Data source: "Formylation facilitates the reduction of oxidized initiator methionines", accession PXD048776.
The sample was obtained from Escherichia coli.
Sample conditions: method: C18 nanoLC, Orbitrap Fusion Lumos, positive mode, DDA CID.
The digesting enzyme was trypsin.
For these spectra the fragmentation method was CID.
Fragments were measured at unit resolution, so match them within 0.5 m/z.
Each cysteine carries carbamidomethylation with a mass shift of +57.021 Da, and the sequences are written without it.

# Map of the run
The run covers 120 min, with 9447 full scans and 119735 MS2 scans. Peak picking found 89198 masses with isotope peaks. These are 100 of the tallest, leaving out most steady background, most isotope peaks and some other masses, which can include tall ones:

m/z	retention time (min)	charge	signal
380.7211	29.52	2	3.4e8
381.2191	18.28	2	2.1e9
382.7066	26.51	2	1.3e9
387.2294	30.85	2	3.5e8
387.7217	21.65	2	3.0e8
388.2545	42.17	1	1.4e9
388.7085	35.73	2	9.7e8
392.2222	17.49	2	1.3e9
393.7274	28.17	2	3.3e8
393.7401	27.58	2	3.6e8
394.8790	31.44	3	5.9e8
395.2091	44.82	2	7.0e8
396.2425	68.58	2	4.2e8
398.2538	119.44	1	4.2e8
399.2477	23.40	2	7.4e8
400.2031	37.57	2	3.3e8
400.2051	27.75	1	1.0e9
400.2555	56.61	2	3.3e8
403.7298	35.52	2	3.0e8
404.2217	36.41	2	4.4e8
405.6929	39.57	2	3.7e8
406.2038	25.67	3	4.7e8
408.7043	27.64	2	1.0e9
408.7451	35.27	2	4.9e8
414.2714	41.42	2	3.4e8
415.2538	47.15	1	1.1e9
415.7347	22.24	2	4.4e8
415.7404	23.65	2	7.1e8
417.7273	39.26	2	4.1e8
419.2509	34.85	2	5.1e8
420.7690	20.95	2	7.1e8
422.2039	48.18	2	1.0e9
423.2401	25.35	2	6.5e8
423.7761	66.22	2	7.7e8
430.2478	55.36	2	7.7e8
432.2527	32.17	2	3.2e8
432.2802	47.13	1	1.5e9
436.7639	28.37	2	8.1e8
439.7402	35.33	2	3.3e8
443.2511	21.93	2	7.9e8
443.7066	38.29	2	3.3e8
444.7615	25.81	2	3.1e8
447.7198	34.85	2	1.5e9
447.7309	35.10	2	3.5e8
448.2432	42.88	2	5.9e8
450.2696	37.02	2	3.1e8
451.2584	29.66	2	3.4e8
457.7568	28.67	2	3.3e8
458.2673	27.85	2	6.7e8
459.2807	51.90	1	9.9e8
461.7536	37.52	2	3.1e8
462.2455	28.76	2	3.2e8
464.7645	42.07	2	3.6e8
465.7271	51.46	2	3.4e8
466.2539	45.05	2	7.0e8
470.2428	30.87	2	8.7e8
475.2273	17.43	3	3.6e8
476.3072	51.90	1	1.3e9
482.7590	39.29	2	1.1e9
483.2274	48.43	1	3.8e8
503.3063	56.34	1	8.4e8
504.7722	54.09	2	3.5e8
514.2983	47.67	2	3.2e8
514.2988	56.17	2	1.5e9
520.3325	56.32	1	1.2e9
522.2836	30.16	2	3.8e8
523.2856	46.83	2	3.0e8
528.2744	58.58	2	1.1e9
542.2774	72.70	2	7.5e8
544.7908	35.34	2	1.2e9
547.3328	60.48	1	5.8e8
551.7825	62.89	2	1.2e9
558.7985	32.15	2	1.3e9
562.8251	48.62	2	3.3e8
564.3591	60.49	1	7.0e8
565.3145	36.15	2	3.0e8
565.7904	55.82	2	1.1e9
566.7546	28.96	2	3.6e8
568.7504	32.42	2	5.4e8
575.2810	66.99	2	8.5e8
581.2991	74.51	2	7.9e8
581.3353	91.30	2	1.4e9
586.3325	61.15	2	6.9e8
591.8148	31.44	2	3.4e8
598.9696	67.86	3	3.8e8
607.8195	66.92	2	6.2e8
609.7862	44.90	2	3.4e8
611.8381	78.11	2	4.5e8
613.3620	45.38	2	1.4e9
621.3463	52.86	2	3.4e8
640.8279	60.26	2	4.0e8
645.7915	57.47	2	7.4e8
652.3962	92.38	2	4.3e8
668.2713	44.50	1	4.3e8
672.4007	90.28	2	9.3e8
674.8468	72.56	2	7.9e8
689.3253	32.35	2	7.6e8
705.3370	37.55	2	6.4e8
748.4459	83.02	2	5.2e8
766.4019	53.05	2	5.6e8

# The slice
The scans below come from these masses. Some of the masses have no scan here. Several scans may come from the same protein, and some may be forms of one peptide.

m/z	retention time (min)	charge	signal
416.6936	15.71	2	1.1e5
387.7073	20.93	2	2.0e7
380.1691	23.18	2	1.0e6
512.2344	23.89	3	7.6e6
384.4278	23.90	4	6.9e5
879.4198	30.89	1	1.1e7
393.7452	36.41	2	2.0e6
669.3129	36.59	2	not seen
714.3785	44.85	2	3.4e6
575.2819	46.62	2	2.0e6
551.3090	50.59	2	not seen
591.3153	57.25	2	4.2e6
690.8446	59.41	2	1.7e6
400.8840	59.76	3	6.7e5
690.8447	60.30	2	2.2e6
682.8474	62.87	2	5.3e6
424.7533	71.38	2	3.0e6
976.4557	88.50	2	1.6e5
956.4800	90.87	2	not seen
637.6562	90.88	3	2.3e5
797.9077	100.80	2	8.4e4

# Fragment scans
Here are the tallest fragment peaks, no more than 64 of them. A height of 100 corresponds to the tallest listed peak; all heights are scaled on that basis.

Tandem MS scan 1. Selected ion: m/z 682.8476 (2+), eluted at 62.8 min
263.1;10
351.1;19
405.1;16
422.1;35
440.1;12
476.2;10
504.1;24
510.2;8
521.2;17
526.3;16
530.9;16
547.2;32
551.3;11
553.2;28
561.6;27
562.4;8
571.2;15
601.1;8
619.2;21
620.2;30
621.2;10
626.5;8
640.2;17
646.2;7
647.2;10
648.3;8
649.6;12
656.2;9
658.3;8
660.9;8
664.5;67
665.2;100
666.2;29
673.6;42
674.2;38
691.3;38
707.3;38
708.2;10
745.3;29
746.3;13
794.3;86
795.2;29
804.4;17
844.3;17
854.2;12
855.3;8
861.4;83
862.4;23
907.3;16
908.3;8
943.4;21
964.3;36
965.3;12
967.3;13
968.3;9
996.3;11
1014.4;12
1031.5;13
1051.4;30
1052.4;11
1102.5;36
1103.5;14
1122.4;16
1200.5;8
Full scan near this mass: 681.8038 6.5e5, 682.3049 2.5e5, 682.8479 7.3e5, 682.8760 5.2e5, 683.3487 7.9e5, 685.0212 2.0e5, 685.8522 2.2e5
Annotation: y3 +GFK 351.1; y5 +PV 547.2; y6 +C 707.3; y7 +S 794.3; y8 +L 907.3; y9 +G 964.3; y10 +S 1051.4; y10(2+) 526.3; y11 +A 1122.4; b6 571.2; b7 +S 658.3; b10 +CPV 1014.4; b5-18 440.1; b6-18 553.2; b7-18 640.2; b10-18 996.3; b12-18 1200.5; precursor-18(2+) 673.6; y6 M+1 708.2; y7 M+1 795.2; y8 M+1 908.3; y9 M+1 965.3; y10 M+1 1052.4
ID: ELASGLSCPVGFK, secure
From: Phospho-2-dehydro-3-deoxyheptonate aldolase, Phe-sensitive (aroG, P0AB92)

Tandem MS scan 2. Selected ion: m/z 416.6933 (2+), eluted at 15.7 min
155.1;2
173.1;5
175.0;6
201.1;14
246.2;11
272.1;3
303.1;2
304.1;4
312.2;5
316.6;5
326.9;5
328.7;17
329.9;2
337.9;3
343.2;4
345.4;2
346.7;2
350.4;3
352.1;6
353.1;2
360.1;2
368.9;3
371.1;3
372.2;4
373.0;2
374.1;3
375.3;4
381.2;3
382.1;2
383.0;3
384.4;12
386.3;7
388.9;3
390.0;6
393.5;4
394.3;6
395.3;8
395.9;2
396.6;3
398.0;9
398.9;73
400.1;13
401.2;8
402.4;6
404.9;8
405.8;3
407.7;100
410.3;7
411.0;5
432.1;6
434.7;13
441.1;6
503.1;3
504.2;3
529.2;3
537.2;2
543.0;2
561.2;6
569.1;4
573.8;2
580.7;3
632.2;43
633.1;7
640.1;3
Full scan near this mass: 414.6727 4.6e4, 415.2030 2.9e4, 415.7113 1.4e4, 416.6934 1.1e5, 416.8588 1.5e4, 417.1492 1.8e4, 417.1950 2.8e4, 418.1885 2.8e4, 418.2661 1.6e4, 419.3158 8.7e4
Annotation: y1 +R 175.0; y2 +E 304.1; y3 +Q 432.1; y4 +E 561.2; y5 +A 632.2; b2 +AE 201.1; b3 +A 272.1; b5 +EQ 529.2; b6-18 640.1; a2 173.1; precursor-18(2+) 407.7; y5 M+1 633.1
ID: AEAEQER, secure
From: ATP synthase subunit b (atpF, P0ABA2)

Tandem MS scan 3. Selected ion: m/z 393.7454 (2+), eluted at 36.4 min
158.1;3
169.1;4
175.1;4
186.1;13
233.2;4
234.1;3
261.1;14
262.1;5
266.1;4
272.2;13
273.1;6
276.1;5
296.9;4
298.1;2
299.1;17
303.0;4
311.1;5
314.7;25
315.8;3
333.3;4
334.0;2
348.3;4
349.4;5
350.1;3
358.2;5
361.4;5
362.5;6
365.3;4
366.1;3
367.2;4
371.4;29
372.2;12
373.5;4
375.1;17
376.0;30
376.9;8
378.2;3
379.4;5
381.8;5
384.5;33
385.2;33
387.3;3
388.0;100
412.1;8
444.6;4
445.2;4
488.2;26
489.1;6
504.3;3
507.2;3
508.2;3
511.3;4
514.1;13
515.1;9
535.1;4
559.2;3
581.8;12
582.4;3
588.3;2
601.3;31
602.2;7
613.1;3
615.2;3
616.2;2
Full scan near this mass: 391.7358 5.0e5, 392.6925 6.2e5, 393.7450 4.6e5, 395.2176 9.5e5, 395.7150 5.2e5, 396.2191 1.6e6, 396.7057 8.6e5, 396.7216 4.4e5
Annotation: y1 +R 175.1; y2 +T 276.1; y3 +V 375.1; y4 +L 488.2; y5 +L 601.3; b2 +GQ 186.1; b3 +L 299.1; b4 +L 412.1; b5 +V 511.3; y3-17 358.2; precursor-18(2+) 384.5; y4 M+1 489.1; y5 M+1 602.2
ID: GQLLVTR, secure
From: Isopentenyl-diphosphate Delta-isomerase (idi, Q46822)

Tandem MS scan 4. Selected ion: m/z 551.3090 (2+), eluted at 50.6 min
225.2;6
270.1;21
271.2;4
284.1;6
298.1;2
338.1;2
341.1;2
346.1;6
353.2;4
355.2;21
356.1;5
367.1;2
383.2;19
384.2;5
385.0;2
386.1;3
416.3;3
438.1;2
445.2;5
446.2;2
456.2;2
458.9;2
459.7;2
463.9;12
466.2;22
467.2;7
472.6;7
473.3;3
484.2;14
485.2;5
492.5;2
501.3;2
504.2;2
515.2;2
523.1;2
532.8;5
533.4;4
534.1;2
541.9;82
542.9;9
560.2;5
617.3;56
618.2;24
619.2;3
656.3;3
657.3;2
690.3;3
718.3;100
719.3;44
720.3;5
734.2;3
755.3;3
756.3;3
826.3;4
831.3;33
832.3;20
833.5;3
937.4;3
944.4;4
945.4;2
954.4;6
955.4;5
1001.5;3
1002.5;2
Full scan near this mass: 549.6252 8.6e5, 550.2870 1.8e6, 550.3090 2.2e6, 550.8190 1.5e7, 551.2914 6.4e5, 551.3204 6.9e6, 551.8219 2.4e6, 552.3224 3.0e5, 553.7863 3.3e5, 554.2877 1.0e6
Annotation: y3 +AQK 346.1; y4 +V 445.2; y5 +D 560.2; y6 +G 617.3; y7 +T 718.3; y8 +L 831.3; y9 +L 944.4; y10 +G 1001.5; y10(2+) 501.3; b3 +VGL 270.1; b4 +L 383.2; b5 +T 484.2; b7 +GD 656.3; b8 +V 755.3; b10 +AQ 954.4; y9-18(2+) 463.9; b5-18 466.2; b10-17 937.4; a4 355.2; precursor-18(2+) 541.9; b4 M+1 384.2; b5-18 M+1 467.2; b5 M+1 485.2; y6 M+1 618.2; y7 M+1 719.3; y8 M+1 832.3; y9 M+1 945.4; y10 M+1 1002.5
ID: VGLLTGDVAQK at M+1, favoured
From: ATP-dependent RNA helicase RhlB (rhlB, Q8XAT4), if the peptide is right

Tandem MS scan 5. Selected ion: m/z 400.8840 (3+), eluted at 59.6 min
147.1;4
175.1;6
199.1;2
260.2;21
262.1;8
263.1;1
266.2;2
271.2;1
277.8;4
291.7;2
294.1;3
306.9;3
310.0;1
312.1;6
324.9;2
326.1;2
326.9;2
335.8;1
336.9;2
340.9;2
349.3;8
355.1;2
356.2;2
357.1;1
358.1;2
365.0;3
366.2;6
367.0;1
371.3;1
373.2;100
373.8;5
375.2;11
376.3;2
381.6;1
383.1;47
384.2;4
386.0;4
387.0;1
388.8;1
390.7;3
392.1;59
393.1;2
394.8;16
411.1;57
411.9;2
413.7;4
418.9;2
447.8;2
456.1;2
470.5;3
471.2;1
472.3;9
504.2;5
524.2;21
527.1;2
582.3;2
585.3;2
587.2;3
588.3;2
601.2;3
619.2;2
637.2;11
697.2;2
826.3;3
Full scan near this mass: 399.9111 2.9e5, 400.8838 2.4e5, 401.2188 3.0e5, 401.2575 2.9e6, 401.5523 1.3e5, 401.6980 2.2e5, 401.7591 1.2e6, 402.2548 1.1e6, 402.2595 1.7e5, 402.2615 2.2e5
Annotation: y1 +R 175.1; y2 +S 262.1; y3 +L 375.2; y4 +E 504.2; y5 +D 619.2; y9(2+) 527.1; b6 697.2; b6(2+) 349.3; b7 +E 826.3; b7(2+) 413.7; precursor-18(3+) 394.8; y3 M+1 376.3
ID: FIHALDELSR, probable
From: Protein YecM (yecM, P52007)

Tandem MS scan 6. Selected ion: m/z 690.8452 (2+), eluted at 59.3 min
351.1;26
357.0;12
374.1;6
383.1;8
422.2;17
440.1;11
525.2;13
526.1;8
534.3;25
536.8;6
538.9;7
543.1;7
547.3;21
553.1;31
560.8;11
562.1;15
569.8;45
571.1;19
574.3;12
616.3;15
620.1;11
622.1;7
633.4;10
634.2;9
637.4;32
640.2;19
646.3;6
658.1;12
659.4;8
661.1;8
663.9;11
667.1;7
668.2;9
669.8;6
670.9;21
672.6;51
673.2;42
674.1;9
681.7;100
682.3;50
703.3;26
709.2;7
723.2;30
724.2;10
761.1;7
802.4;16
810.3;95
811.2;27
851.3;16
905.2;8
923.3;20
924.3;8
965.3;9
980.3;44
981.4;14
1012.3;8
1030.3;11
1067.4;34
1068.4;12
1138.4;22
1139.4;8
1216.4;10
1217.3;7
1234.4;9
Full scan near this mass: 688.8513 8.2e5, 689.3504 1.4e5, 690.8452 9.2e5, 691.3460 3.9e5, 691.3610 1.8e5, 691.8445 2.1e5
Against scan 1, this peptide measures about 16.00 Da heavier. Recurring here: scan 1's b6, b7 and y3. Moved by the same mass: that scan's b10 to 1030.3, y6 to 723.2, y7 to 810.3, y8 to 923.3, y9 to 980.3.
Annotation: y3 +GFK 351.1; y6 +CP(+15.99)V 723.2; y7 +S 810.3; y8 +L 923.3; y9 +G 980.3; y10 +S 1067.4; y10(2+) 534.3; y11 +A 1138.4; y11(2+) 569.8; b6 571.1; b7 +S 658.1; b10 +CP(+15.99)V 1030.3; b12 +GF 1234.4; y8-18 905.2; b4-18 383.1; b5-18 440.1; b6-18 553.1; b7-18 640.2; b10-18 1012.3; b12-18 1216.4; a6 543.1; precursor-18(2+) 681.7; y6 M+1 724.2; y7 M+1 811.2; y8 M+1 924.3; y9 M+1 981.4; y10 M+1 1068.4; y11 M+1 1139.4; b12-18 M+1 1217.3
ID: ELASGLSCP(+15.99)VGFK, favoured
From: Phospho-2-dehydro-3-deoxyheptonate aldolase, Phe-sensitive (aroG, P0AB92), if the peptide is right

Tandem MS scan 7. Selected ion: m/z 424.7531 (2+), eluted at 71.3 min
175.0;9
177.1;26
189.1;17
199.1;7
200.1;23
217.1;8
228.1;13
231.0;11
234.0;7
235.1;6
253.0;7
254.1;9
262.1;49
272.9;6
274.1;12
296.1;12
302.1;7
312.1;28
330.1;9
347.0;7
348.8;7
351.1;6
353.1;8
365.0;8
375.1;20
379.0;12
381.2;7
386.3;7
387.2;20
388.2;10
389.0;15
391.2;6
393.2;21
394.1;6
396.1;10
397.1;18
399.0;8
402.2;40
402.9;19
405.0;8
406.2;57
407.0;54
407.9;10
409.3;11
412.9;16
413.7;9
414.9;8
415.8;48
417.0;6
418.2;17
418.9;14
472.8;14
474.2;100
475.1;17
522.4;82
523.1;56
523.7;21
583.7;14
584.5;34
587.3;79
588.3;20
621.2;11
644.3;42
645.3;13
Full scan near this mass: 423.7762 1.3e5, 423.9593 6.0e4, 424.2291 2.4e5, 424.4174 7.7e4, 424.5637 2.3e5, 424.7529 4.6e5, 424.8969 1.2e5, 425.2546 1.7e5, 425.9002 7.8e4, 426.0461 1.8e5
Annotation: y1 +R 175.0; y2 +S 262.1; y4 +LV 474.2; y5 +F 621.2; b2 +LN 228.1; b3 +F 375.1; b5 +LV 587.3; a2 200.1; precursor-18(2+) 415.8; y4 M+1 475.1; b5 M+1 588.3
ID: LNFLVSR, favoured
From: LysR family transcriptional regulator (Z4258, A0A6M7GVF3), if the peptide is right

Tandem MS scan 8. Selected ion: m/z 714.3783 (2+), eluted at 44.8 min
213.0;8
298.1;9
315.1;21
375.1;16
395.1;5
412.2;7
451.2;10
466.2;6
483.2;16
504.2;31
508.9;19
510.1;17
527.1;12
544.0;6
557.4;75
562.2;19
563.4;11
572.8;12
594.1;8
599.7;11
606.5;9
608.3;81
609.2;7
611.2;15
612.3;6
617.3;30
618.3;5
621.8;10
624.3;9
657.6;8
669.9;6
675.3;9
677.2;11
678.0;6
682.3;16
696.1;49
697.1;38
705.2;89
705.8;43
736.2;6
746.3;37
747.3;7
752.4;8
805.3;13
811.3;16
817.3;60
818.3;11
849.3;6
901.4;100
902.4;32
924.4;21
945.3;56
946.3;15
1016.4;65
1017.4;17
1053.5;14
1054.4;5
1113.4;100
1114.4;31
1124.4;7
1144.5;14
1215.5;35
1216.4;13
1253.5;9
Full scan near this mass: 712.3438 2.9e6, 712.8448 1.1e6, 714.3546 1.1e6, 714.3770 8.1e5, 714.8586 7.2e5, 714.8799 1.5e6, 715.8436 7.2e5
Annotation: y3 +AER 375.1; y4 +E 504.2; y5 +I 617.3; y6 +E 746.3; y7 +A 817.3; y8 +Q 945.3; y9 +A 1016.4; y9(2+) 508.9; y10 +Q 1144.5; y10(2+) 572.8; y11 +A 1215.5; y11(2+) 608.3; y12(2+) +V 657.6; b2 +IV 213.0; b4 +AQ 412.2; b5 +A 483.2; b6 +Q 611.2; b7 +A 682.3; b8 +E 811.3; b9 +I 924.4; b10 +E 1053.5; b11 +A 1124.4; b12 +E 1253.5; b4-17 395.1; b5-17 466.2; b6-17 594.1; precursor-18(2+) 705.2; b6 M+1 612.3; y5 M+1 618.3; y6 M+1 747.3; y7 M+1 818.3; y8 M+1 946.3; y9 M+1 1017.4; b10 M+1 1054.4; y11 M+1 1216.4
ID: IVAQAQAEIEAER, secure
From: ATP synthase subunit b (atpF, P0ABA2)

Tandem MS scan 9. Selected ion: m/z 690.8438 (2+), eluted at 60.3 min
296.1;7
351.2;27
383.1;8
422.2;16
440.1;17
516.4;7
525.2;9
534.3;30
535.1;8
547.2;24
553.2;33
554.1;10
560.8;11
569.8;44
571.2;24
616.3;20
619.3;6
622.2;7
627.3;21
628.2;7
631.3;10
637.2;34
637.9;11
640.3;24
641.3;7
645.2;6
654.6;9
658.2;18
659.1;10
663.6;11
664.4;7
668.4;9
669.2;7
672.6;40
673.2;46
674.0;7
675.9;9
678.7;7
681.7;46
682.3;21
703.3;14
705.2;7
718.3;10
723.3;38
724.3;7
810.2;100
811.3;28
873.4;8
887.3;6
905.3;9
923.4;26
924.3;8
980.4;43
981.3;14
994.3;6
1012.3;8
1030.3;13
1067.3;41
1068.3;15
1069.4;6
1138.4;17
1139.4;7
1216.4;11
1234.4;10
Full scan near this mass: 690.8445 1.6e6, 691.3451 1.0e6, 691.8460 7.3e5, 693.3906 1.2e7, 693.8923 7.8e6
Against scan 1, this peptide measures about 15.99 Da heavier. Shared peaks include that scan's b6, b7 and y3. Moved by the same mass: that scan's b10 to 1030.3, y6 to 723.3, y7 to 810.2, y8 to 923.4, y9 to 980.4.
Annotation: y3 +GFK 351.2; y6 +CP(+15.99)V 723.3; y7 +S 810.2; y8 +L 923.4; y9 +G 980.4; y10 +S 1067.3; y10(2+) 534.3; y11 +A 1138.4; y11(2+) 569.8; b6 571.2; b7 +S 658.2; b10 +CP(+15.99)V 1030.3; b12 +GF 1234.4; y6-18 705.2; y8-18 905.3; y11-18(2+) 560.8; b3-18 296.1; b4-18 383.1; b5-18 440.1; b6-18 553.2; b7-18 640.3; b10-18 1012.3; precursor-18(2+) 681.7; b6-18 M+1 554.1; b7-18 M+1 641.3; b7 M+1 659.1; y6 M+1 724.3; y7 M+1 811.3; y8 M+1 924.3; y9 M+1 981.3; y10 M+1 1068.3; y11 M+1 1139.4
ID: ELASGLSCP(+15.99)VGFK, favoured
From: Phospho-2-dehydro-3-deoxyheptonate aldolase, Phe-sensitive (aroG, P0AB92), if the peptide is right

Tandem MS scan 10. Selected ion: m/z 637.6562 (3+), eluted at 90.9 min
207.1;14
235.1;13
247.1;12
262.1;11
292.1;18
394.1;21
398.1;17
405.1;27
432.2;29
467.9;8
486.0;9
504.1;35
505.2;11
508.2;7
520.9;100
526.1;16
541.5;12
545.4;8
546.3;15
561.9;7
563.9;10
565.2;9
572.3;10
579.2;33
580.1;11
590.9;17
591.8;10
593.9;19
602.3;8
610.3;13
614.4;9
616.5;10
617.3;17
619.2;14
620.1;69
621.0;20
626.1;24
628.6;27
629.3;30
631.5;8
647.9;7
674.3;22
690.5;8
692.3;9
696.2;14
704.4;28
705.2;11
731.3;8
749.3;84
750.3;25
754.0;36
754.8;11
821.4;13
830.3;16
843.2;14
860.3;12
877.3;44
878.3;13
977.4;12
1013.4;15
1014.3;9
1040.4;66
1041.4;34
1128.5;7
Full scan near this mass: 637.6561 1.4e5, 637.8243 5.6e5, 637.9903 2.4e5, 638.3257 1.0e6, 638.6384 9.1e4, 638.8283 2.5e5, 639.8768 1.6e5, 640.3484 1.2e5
Annotation: y3 +TER 405.1; y4 +V 504.1; y5 +L 617.3; y6 +G 674.3; y7 +M(+15.99) 821.4; y8(2+) +L 467.9; y9(2+) +F 541.5; y10(2+) +V 590.9; b6 602.3; b7 +E 731.3; b8 +V 830.3; b9 +F 977.4; b11(2+) +LM(+15.99) 619.2; b12(2+) +G 647.9; b13(2+) +L 704.4; b14(2+) +V 754.0; b11-18(2+) 610.3; y4 M+1 505.2
ID: VTTENGEVFLM(+15.99)GLVTER, probable
From: Outer membrane lipoprotein DolP (dolP, P64598)

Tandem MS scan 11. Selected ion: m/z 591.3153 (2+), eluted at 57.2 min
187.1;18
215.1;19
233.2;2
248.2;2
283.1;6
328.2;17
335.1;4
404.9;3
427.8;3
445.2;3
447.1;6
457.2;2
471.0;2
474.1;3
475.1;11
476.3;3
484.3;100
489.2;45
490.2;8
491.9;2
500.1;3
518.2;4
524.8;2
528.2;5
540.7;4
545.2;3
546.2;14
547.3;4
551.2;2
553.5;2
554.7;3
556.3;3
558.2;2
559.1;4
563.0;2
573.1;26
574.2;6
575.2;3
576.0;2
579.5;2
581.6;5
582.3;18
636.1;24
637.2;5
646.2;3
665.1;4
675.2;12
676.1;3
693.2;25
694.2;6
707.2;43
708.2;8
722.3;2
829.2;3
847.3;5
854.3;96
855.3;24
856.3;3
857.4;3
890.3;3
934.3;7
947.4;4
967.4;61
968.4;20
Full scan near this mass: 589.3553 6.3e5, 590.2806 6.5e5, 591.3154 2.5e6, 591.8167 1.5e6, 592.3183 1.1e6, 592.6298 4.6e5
Annotation: y3 +STK 335.1; y5 +PG 489.2; y6 +M(+15.99) 636.1; y7 +A 707.2; y8 +F 854.3; y9 +I 967.4; y9(2+) 484.3; y10(2+) +L 540.7; b2 +TL 215.1; b3 +I 328.2; b4 +F 475.1; b5 +A 546.2; b6 +M(+15.99) 693.2; b8 +PG 847.3; b9 +S 934.3; b4-18 457.2; b5-18 528.2; b6-18 675.2; b8-18 829.2; a2 187.1; a4 447.1; precursor-18(2+) 582.3; b4 M+1 476.3; y5 M+1 490.2; b5 M+1 547.3; y6 M+1 637.2; b6-18 M+1 676.1; b6 M+1 694.2; y7 M+1 708.2; y8 M+1 855.3; y9 M+1 968.4
ID: TLIFAM(+15.99)PGSTK, secure
From: Molybdenum cofactor biosynthesis protein B (moaB, P0AF00)

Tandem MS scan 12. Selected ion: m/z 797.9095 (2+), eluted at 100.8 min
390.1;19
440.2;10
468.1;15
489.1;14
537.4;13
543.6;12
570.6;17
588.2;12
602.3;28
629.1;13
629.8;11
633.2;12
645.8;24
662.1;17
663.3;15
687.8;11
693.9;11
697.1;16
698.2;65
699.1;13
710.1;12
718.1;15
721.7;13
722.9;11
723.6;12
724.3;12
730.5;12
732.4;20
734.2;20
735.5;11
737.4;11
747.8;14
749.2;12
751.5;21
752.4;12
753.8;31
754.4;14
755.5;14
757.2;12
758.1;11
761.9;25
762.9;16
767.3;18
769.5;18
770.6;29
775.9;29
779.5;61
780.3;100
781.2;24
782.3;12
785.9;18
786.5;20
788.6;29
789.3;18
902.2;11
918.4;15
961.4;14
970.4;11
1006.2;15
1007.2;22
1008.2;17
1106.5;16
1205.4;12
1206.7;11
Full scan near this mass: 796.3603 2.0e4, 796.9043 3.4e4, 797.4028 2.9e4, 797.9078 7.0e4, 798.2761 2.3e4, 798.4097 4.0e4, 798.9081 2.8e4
Annotation: y3 +QDK 390.1; y4 +V 489.1; y5 +I 602.3; b4 468.1; b6 +DD 698.2; b10 1106.5; b11 +V 1205.4; b7-17 or y7-18 780.3; b6 M+1 699.1
ID: (-17.03)-QWGIDDVPVIVQDK, probable
From: Multicopper oxidase CueO (cueO, P36649)

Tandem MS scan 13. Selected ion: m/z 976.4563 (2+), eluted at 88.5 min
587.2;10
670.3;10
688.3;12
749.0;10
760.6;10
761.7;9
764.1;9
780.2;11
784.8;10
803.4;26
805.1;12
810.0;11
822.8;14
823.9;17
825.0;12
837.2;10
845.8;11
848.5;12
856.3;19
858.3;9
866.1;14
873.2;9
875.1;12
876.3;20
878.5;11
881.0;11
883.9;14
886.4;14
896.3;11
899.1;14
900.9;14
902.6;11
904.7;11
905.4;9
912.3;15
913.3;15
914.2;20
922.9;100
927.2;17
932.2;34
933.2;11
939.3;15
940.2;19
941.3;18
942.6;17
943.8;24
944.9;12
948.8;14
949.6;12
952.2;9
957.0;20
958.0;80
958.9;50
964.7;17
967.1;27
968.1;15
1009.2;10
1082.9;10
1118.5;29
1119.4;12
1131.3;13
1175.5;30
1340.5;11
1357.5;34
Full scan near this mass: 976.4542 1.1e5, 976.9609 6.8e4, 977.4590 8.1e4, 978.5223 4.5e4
Annotation: none
ID: no confident match

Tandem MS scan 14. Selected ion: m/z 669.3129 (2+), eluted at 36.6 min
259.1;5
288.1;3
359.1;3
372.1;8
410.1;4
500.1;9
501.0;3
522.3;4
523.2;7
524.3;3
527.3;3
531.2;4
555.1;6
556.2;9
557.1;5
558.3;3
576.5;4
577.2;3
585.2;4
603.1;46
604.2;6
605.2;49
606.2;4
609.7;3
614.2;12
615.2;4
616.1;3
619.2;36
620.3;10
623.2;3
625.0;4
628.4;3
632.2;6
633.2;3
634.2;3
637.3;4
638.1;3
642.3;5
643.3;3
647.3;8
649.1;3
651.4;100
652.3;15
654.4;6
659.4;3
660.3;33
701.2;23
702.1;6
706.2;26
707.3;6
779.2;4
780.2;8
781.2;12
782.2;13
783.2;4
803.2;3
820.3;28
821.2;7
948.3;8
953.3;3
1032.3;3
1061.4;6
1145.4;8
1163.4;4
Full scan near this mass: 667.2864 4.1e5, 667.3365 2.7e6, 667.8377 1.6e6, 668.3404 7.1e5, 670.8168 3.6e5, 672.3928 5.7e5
Annotation: y2 +LR 288.1; y3 +A 359.1; y5 +PM(+31.99) 619.2; y6 +S 706.2; y7 +N 820.3; y8 +Q 948.3; y9 +L 1061.4; y10(2+) +M(+15.99) 605.2; b5 632.2; b10 1163.4; y7-17 803.2; b2-18 259.1; b3-18 372.1; b4-18 500.1; b5-18 614.2; b6-18 701.2; b9-18 1032.3; b10-18 1145.4; precursor-18(2+) 660.3; y5 M+1 620.3; y6 M+1 707.3; y7 M+1 821.2
ID: EM(+15.99)LQNSPM(+31.99)ALR, probable
From: 1,4-dihydroxy-2-naphthoyl-CoA synthase (menB, P0ABU0)

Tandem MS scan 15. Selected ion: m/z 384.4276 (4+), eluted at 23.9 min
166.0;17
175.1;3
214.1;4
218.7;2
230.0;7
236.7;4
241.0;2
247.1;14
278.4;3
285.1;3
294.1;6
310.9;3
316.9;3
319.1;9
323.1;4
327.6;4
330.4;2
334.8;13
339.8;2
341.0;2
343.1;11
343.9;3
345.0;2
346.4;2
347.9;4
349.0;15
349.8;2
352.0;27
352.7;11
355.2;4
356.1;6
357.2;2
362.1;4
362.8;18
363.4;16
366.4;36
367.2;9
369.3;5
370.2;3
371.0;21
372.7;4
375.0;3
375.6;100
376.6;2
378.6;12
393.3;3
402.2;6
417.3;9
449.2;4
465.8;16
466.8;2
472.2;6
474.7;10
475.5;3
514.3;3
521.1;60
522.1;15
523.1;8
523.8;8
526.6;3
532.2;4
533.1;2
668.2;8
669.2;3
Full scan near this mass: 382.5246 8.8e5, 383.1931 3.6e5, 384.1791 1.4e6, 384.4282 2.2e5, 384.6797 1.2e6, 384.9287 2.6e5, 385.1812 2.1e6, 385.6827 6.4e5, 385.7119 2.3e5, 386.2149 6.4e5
Annotation: y1 +R 175.1; y6(2+) 366.4; y7(2+) +T 417.3; b2 +RG 214.1; b3 +E 343.1; b4 +E 472.2; b6(2+) +DD 352.0; y8(2+) or b9(2+) 474.7
ID: RGEEDDTSGHYLR, secure
From: Molybdenum cofactor biosynthesis protein B (moaB, P0AF00)

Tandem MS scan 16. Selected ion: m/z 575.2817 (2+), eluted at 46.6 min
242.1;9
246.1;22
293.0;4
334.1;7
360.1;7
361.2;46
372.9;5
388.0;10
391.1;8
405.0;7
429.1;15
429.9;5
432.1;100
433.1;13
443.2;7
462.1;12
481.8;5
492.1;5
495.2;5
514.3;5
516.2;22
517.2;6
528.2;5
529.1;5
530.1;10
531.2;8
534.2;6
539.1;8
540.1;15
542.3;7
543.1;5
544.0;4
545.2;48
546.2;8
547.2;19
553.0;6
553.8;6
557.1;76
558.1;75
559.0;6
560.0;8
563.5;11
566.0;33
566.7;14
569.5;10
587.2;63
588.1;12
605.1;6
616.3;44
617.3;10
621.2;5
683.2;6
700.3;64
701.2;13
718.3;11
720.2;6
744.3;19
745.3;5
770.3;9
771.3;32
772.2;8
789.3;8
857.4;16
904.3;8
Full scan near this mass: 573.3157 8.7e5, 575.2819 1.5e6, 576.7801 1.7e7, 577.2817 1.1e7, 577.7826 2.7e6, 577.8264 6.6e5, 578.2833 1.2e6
Annotation: y2 +AR 246.1; y3 +D 361.2; y4 +A 432.1; y5 +L 545.2; y6 +A 616.3; y7 +Q 744.3; y8 +I 857.4; y8(2+) 429.1; b2 +EM(+31.99) 293.0; b4 +IQ 534.2; b5 +A 605.1; b6 +L 718.3; b7 +A 789.3; b8 +D 904.3; y5-17 528.2; b3-18 388.0; b4-18 516.2; b5-18 587.2; b6-18 700.3; b7-18 771.3; precursor-18(2+) 566.0; y4 M+1 433.1; y5 M+1 546.2; b5-18 M+1 588.1; y6 M+1 617.3; y7 M+1 745.3
ID: EM(+31.99)IQALADAR, probable
From: 1,4-dihydroxy-2-naphthoyl-CoA synthase (menB, P0ABU0)

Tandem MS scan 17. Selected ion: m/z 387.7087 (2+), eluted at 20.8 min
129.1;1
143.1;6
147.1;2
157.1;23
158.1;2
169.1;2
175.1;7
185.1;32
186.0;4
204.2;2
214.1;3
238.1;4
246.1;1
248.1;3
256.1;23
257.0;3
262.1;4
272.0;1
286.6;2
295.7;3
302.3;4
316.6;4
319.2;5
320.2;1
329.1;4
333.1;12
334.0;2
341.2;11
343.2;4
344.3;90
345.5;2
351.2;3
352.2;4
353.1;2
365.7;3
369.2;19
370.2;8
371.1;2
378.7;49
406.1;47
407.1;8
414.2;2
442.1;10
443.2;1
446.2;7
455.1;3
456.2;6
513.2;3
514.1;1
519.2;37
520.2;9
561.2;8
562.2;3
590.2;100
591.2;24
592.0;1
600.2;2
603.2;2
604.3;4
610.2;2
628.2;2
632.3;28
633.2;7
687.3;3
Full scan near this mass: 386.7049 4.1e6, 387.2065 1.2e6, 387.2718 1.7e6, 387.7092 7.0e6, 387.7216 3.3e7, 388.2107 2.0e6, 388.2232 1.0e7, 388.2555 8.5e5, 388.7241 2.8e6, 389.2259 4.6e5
Annotation: y1 +R 175.1; y2 +S 262.1; y3 +A 333.1; y4 +I 446.2; y5 +D 561.2; y6 +A 632.3; y6(2+) 316.6; b2 +AA 143.1; b3 +A 214.1; b4 +D 329.1; b5 +I 442.1; b6 +A 513.2; b7 +S 600.2; y1-18 157.1; precursor-18(2+) 378.7; b5 M+1 443.2; y5 M+1 562.2; y6 M+1 633.2
ID: AAADIASR, secure
From: Outer membrane lipoprotein DolP (dolP, P64598)

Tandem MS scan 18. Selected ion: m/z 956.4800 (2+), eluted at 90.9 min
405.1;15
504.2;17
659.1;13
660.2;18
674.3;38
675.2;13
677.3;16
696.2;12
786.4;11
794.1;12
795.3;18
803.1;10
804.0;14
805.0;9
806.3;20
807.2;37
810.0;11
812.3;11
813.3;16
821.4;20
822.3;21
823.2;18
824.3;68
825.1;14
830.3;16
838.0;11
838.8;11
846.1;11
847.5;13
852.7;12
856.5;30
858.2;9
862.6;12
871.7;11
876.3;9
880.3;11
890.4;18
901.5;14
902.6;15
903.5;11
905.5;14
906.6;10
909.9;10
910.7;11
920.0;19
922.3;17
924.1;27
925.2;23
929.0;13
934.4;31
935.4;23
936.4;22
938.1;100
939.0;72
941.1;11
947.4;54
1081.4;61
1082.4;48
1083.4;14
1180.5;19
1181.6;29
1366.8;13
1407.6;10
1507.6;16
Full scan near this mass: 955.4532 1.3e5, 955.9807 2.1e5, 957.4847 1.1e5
Annotation: y3 +TER 405.1; y4 +V 504.2; y6 +GL 674.3; y7 +M(+15.99) 821.4; y8 +L 934.4; y9 +F 1081.4; y10 +V 1180.5; y12 +GE 1366.8; b8 830.3; b13 1407.6; b8-18 812.3; b8-17 813.3; y6 M+1 675.2; y8 M+1 935.4; y9 M+1 1082.4
ID: VTTENGEVFLM(+15.99)GLVTER at M+1, secure
From: Outer membrane lipoprotein DolP (dolP, P64598)

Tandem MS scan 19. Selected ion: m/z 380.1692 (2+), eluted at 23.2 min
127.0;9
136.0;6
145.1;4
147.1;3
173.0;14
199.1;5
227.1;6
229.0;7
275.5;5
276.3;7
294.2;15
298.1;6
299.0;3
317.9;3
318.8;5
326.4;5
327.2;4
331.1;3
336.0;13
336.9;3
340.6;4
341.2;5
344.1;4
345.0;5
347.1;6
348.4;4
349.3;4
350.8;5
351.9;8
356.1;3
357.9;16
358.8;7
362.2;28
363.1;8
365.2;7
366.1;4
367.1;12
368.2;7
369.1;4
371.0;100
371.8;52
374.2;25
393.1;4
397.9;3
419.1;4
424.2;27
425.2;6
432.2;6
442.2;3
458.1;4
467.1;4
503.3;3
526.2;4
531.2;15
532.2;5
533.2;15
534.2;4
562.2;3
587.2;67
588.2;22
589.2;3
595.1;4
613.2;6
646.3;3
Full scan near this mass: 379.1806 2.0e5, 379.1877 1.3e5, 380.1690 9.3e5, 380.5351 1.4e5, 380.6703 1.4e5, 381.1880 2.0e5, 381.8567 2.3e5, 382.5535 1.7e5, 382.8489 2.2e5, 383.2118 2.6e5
Annotation: y1 +K 147.1; y3 +GY 367.1; y4 +G 424.2; y5 +Y 587.2; y5(2+) 294.2; b2 +GD 173.0; b3 +Y 336.0; b4 +G 393.1; b6 +GY 613.2; a2 145.1; precursor-18(2+) 371.0; Imm-Y 136.0; y4 M+1 425.2; y5 M+1 588.2
ID: GDYGGYK, probable
From: 1,4-dihydroxy-2-naphthoyl-CoA synthase (menB, P0ABU0)

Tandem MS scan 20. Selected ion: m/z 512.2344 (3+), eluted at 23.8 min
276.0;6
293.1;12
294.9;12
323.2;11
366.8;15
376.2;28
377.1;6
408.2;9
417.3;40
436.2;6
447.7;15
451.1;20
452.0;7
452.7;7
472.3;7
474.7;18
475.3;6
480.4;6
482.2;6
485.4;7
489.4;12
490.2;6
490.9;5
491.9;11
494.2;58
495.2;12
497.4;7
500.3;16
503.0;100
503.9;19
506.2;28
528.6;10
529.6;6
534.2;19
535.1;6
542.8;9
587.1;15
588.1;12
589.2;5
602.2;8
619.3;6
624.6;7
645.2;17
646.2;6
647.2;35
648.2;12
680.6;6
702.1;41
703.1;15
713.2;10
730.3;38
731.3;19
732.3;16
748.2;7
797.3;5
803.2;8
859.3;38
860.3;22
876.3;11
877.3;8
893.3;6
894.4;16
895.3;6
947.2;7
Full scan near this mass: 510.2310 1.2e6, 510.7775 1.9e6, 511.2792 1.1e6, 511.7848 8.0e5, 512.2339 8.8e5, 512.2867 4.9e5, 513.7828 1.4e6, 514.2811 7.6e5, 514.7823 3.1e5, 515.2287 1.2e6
Annotation: y3 +YLR 451.1; y5 +GH 645.2; y5(2+) 323.2; y6(2+) +S 366.8; y7(2+) +T 417.3; b5 587.1; b6 +D 702.1; b7 +T 803.2; b9 +SG 947.2; b10(2+) +H 542.8; y7-18(2+) 408.2; y8(2+) or b9(2+) 474.7; precursor-18(3+) 506.2; y3 M+1 452.0; y5 M+1 646.2; b6 M+1 703.1
ID: RGEEDDTSGHYLR, secure
From: Molybdenum cofactor biosynthesis protein B (moaB, P0AF00)

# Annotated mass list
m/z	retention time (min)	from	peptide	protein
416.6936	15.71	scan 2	AEAEQER	atpF
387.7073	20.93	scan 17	AAADIASR	dolP
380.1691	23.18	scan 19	GDYGGYK	menB
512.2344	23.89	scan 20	RGEEDDTSGHYLR	moaB
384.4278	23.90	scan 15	RGEEDDTSGHYLR	moaB
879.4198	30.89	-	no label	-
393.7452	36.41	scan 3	GQLLVTR	idi
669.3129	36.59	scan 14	EM(+15.99)LQNSPM(+31.99)ALR	menB
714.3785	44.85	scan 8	IVAQAQAEIEAER	atpF
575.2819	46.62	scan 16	EM(+31.99)IQALADAR	menB
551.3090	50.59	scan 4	VGLLTGDVAQK at M+1 (uncertain)	rhlB, if the peptide is right
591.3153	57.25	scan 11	TLIFAM(+15.99)PGSTK	moaB
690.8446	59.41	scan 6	ELASGLSCP(+15.99)VGFK (uncertain)	aroG, if the peptide is right
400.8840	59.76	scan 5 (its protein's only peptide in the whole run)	FIHALDELSR	yecM (rests on one peptide)
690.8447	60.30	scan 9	ELASGLSCP(+15.99)VGFK (uncertain)	aroG, if the peptide is right
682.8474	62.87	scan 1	ELASGLSCPVGFK	aroG
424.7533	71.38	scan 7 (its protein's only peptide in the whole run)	LNFLVSR (uncertain)	LysR family transcriptional regulator (A0A6M7GVF3), if the peptide is right (rests on one peptide)
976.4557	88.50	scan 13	no label	-
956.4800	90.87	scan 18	VTTENGEVFLM(+15.99)GLVTER at M+1	dolP
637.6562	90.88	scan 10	VTTENGEVFLM(+15.99)GLVTER	dolP
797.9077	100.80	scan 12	(-17.03)-QWGIDDVPVIVQDK	cueO

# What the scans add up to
- Scans 2 and 8: 2 peptides of ATP synthase subunit b (atpF, P0ABA2). These scans cover residues 92-98 and 101-113 of its 156 residues.
- Scans 10, 17 and 18: 2 peptides of Outer membrane lipoprotein DolP (dolP, P64598). These scans cover residues 149-165 and 169-176 of its 191 residues.
- Scans 11, 15 and 20: 2 peptides of Molybdenum cofactor biosynthesis protein B (moaB, P0AF00). These scans cover residues 22-34 and 131-141 of its 170 residues.
- Scans 14, 16 and 19: 3 peptides of 1,4-dihydroxy-2-naphthoyl-CoA synthase (menB, P0ABU0). These scans cover residues 55-64, 92-98 and 220-230 of its 285 residues.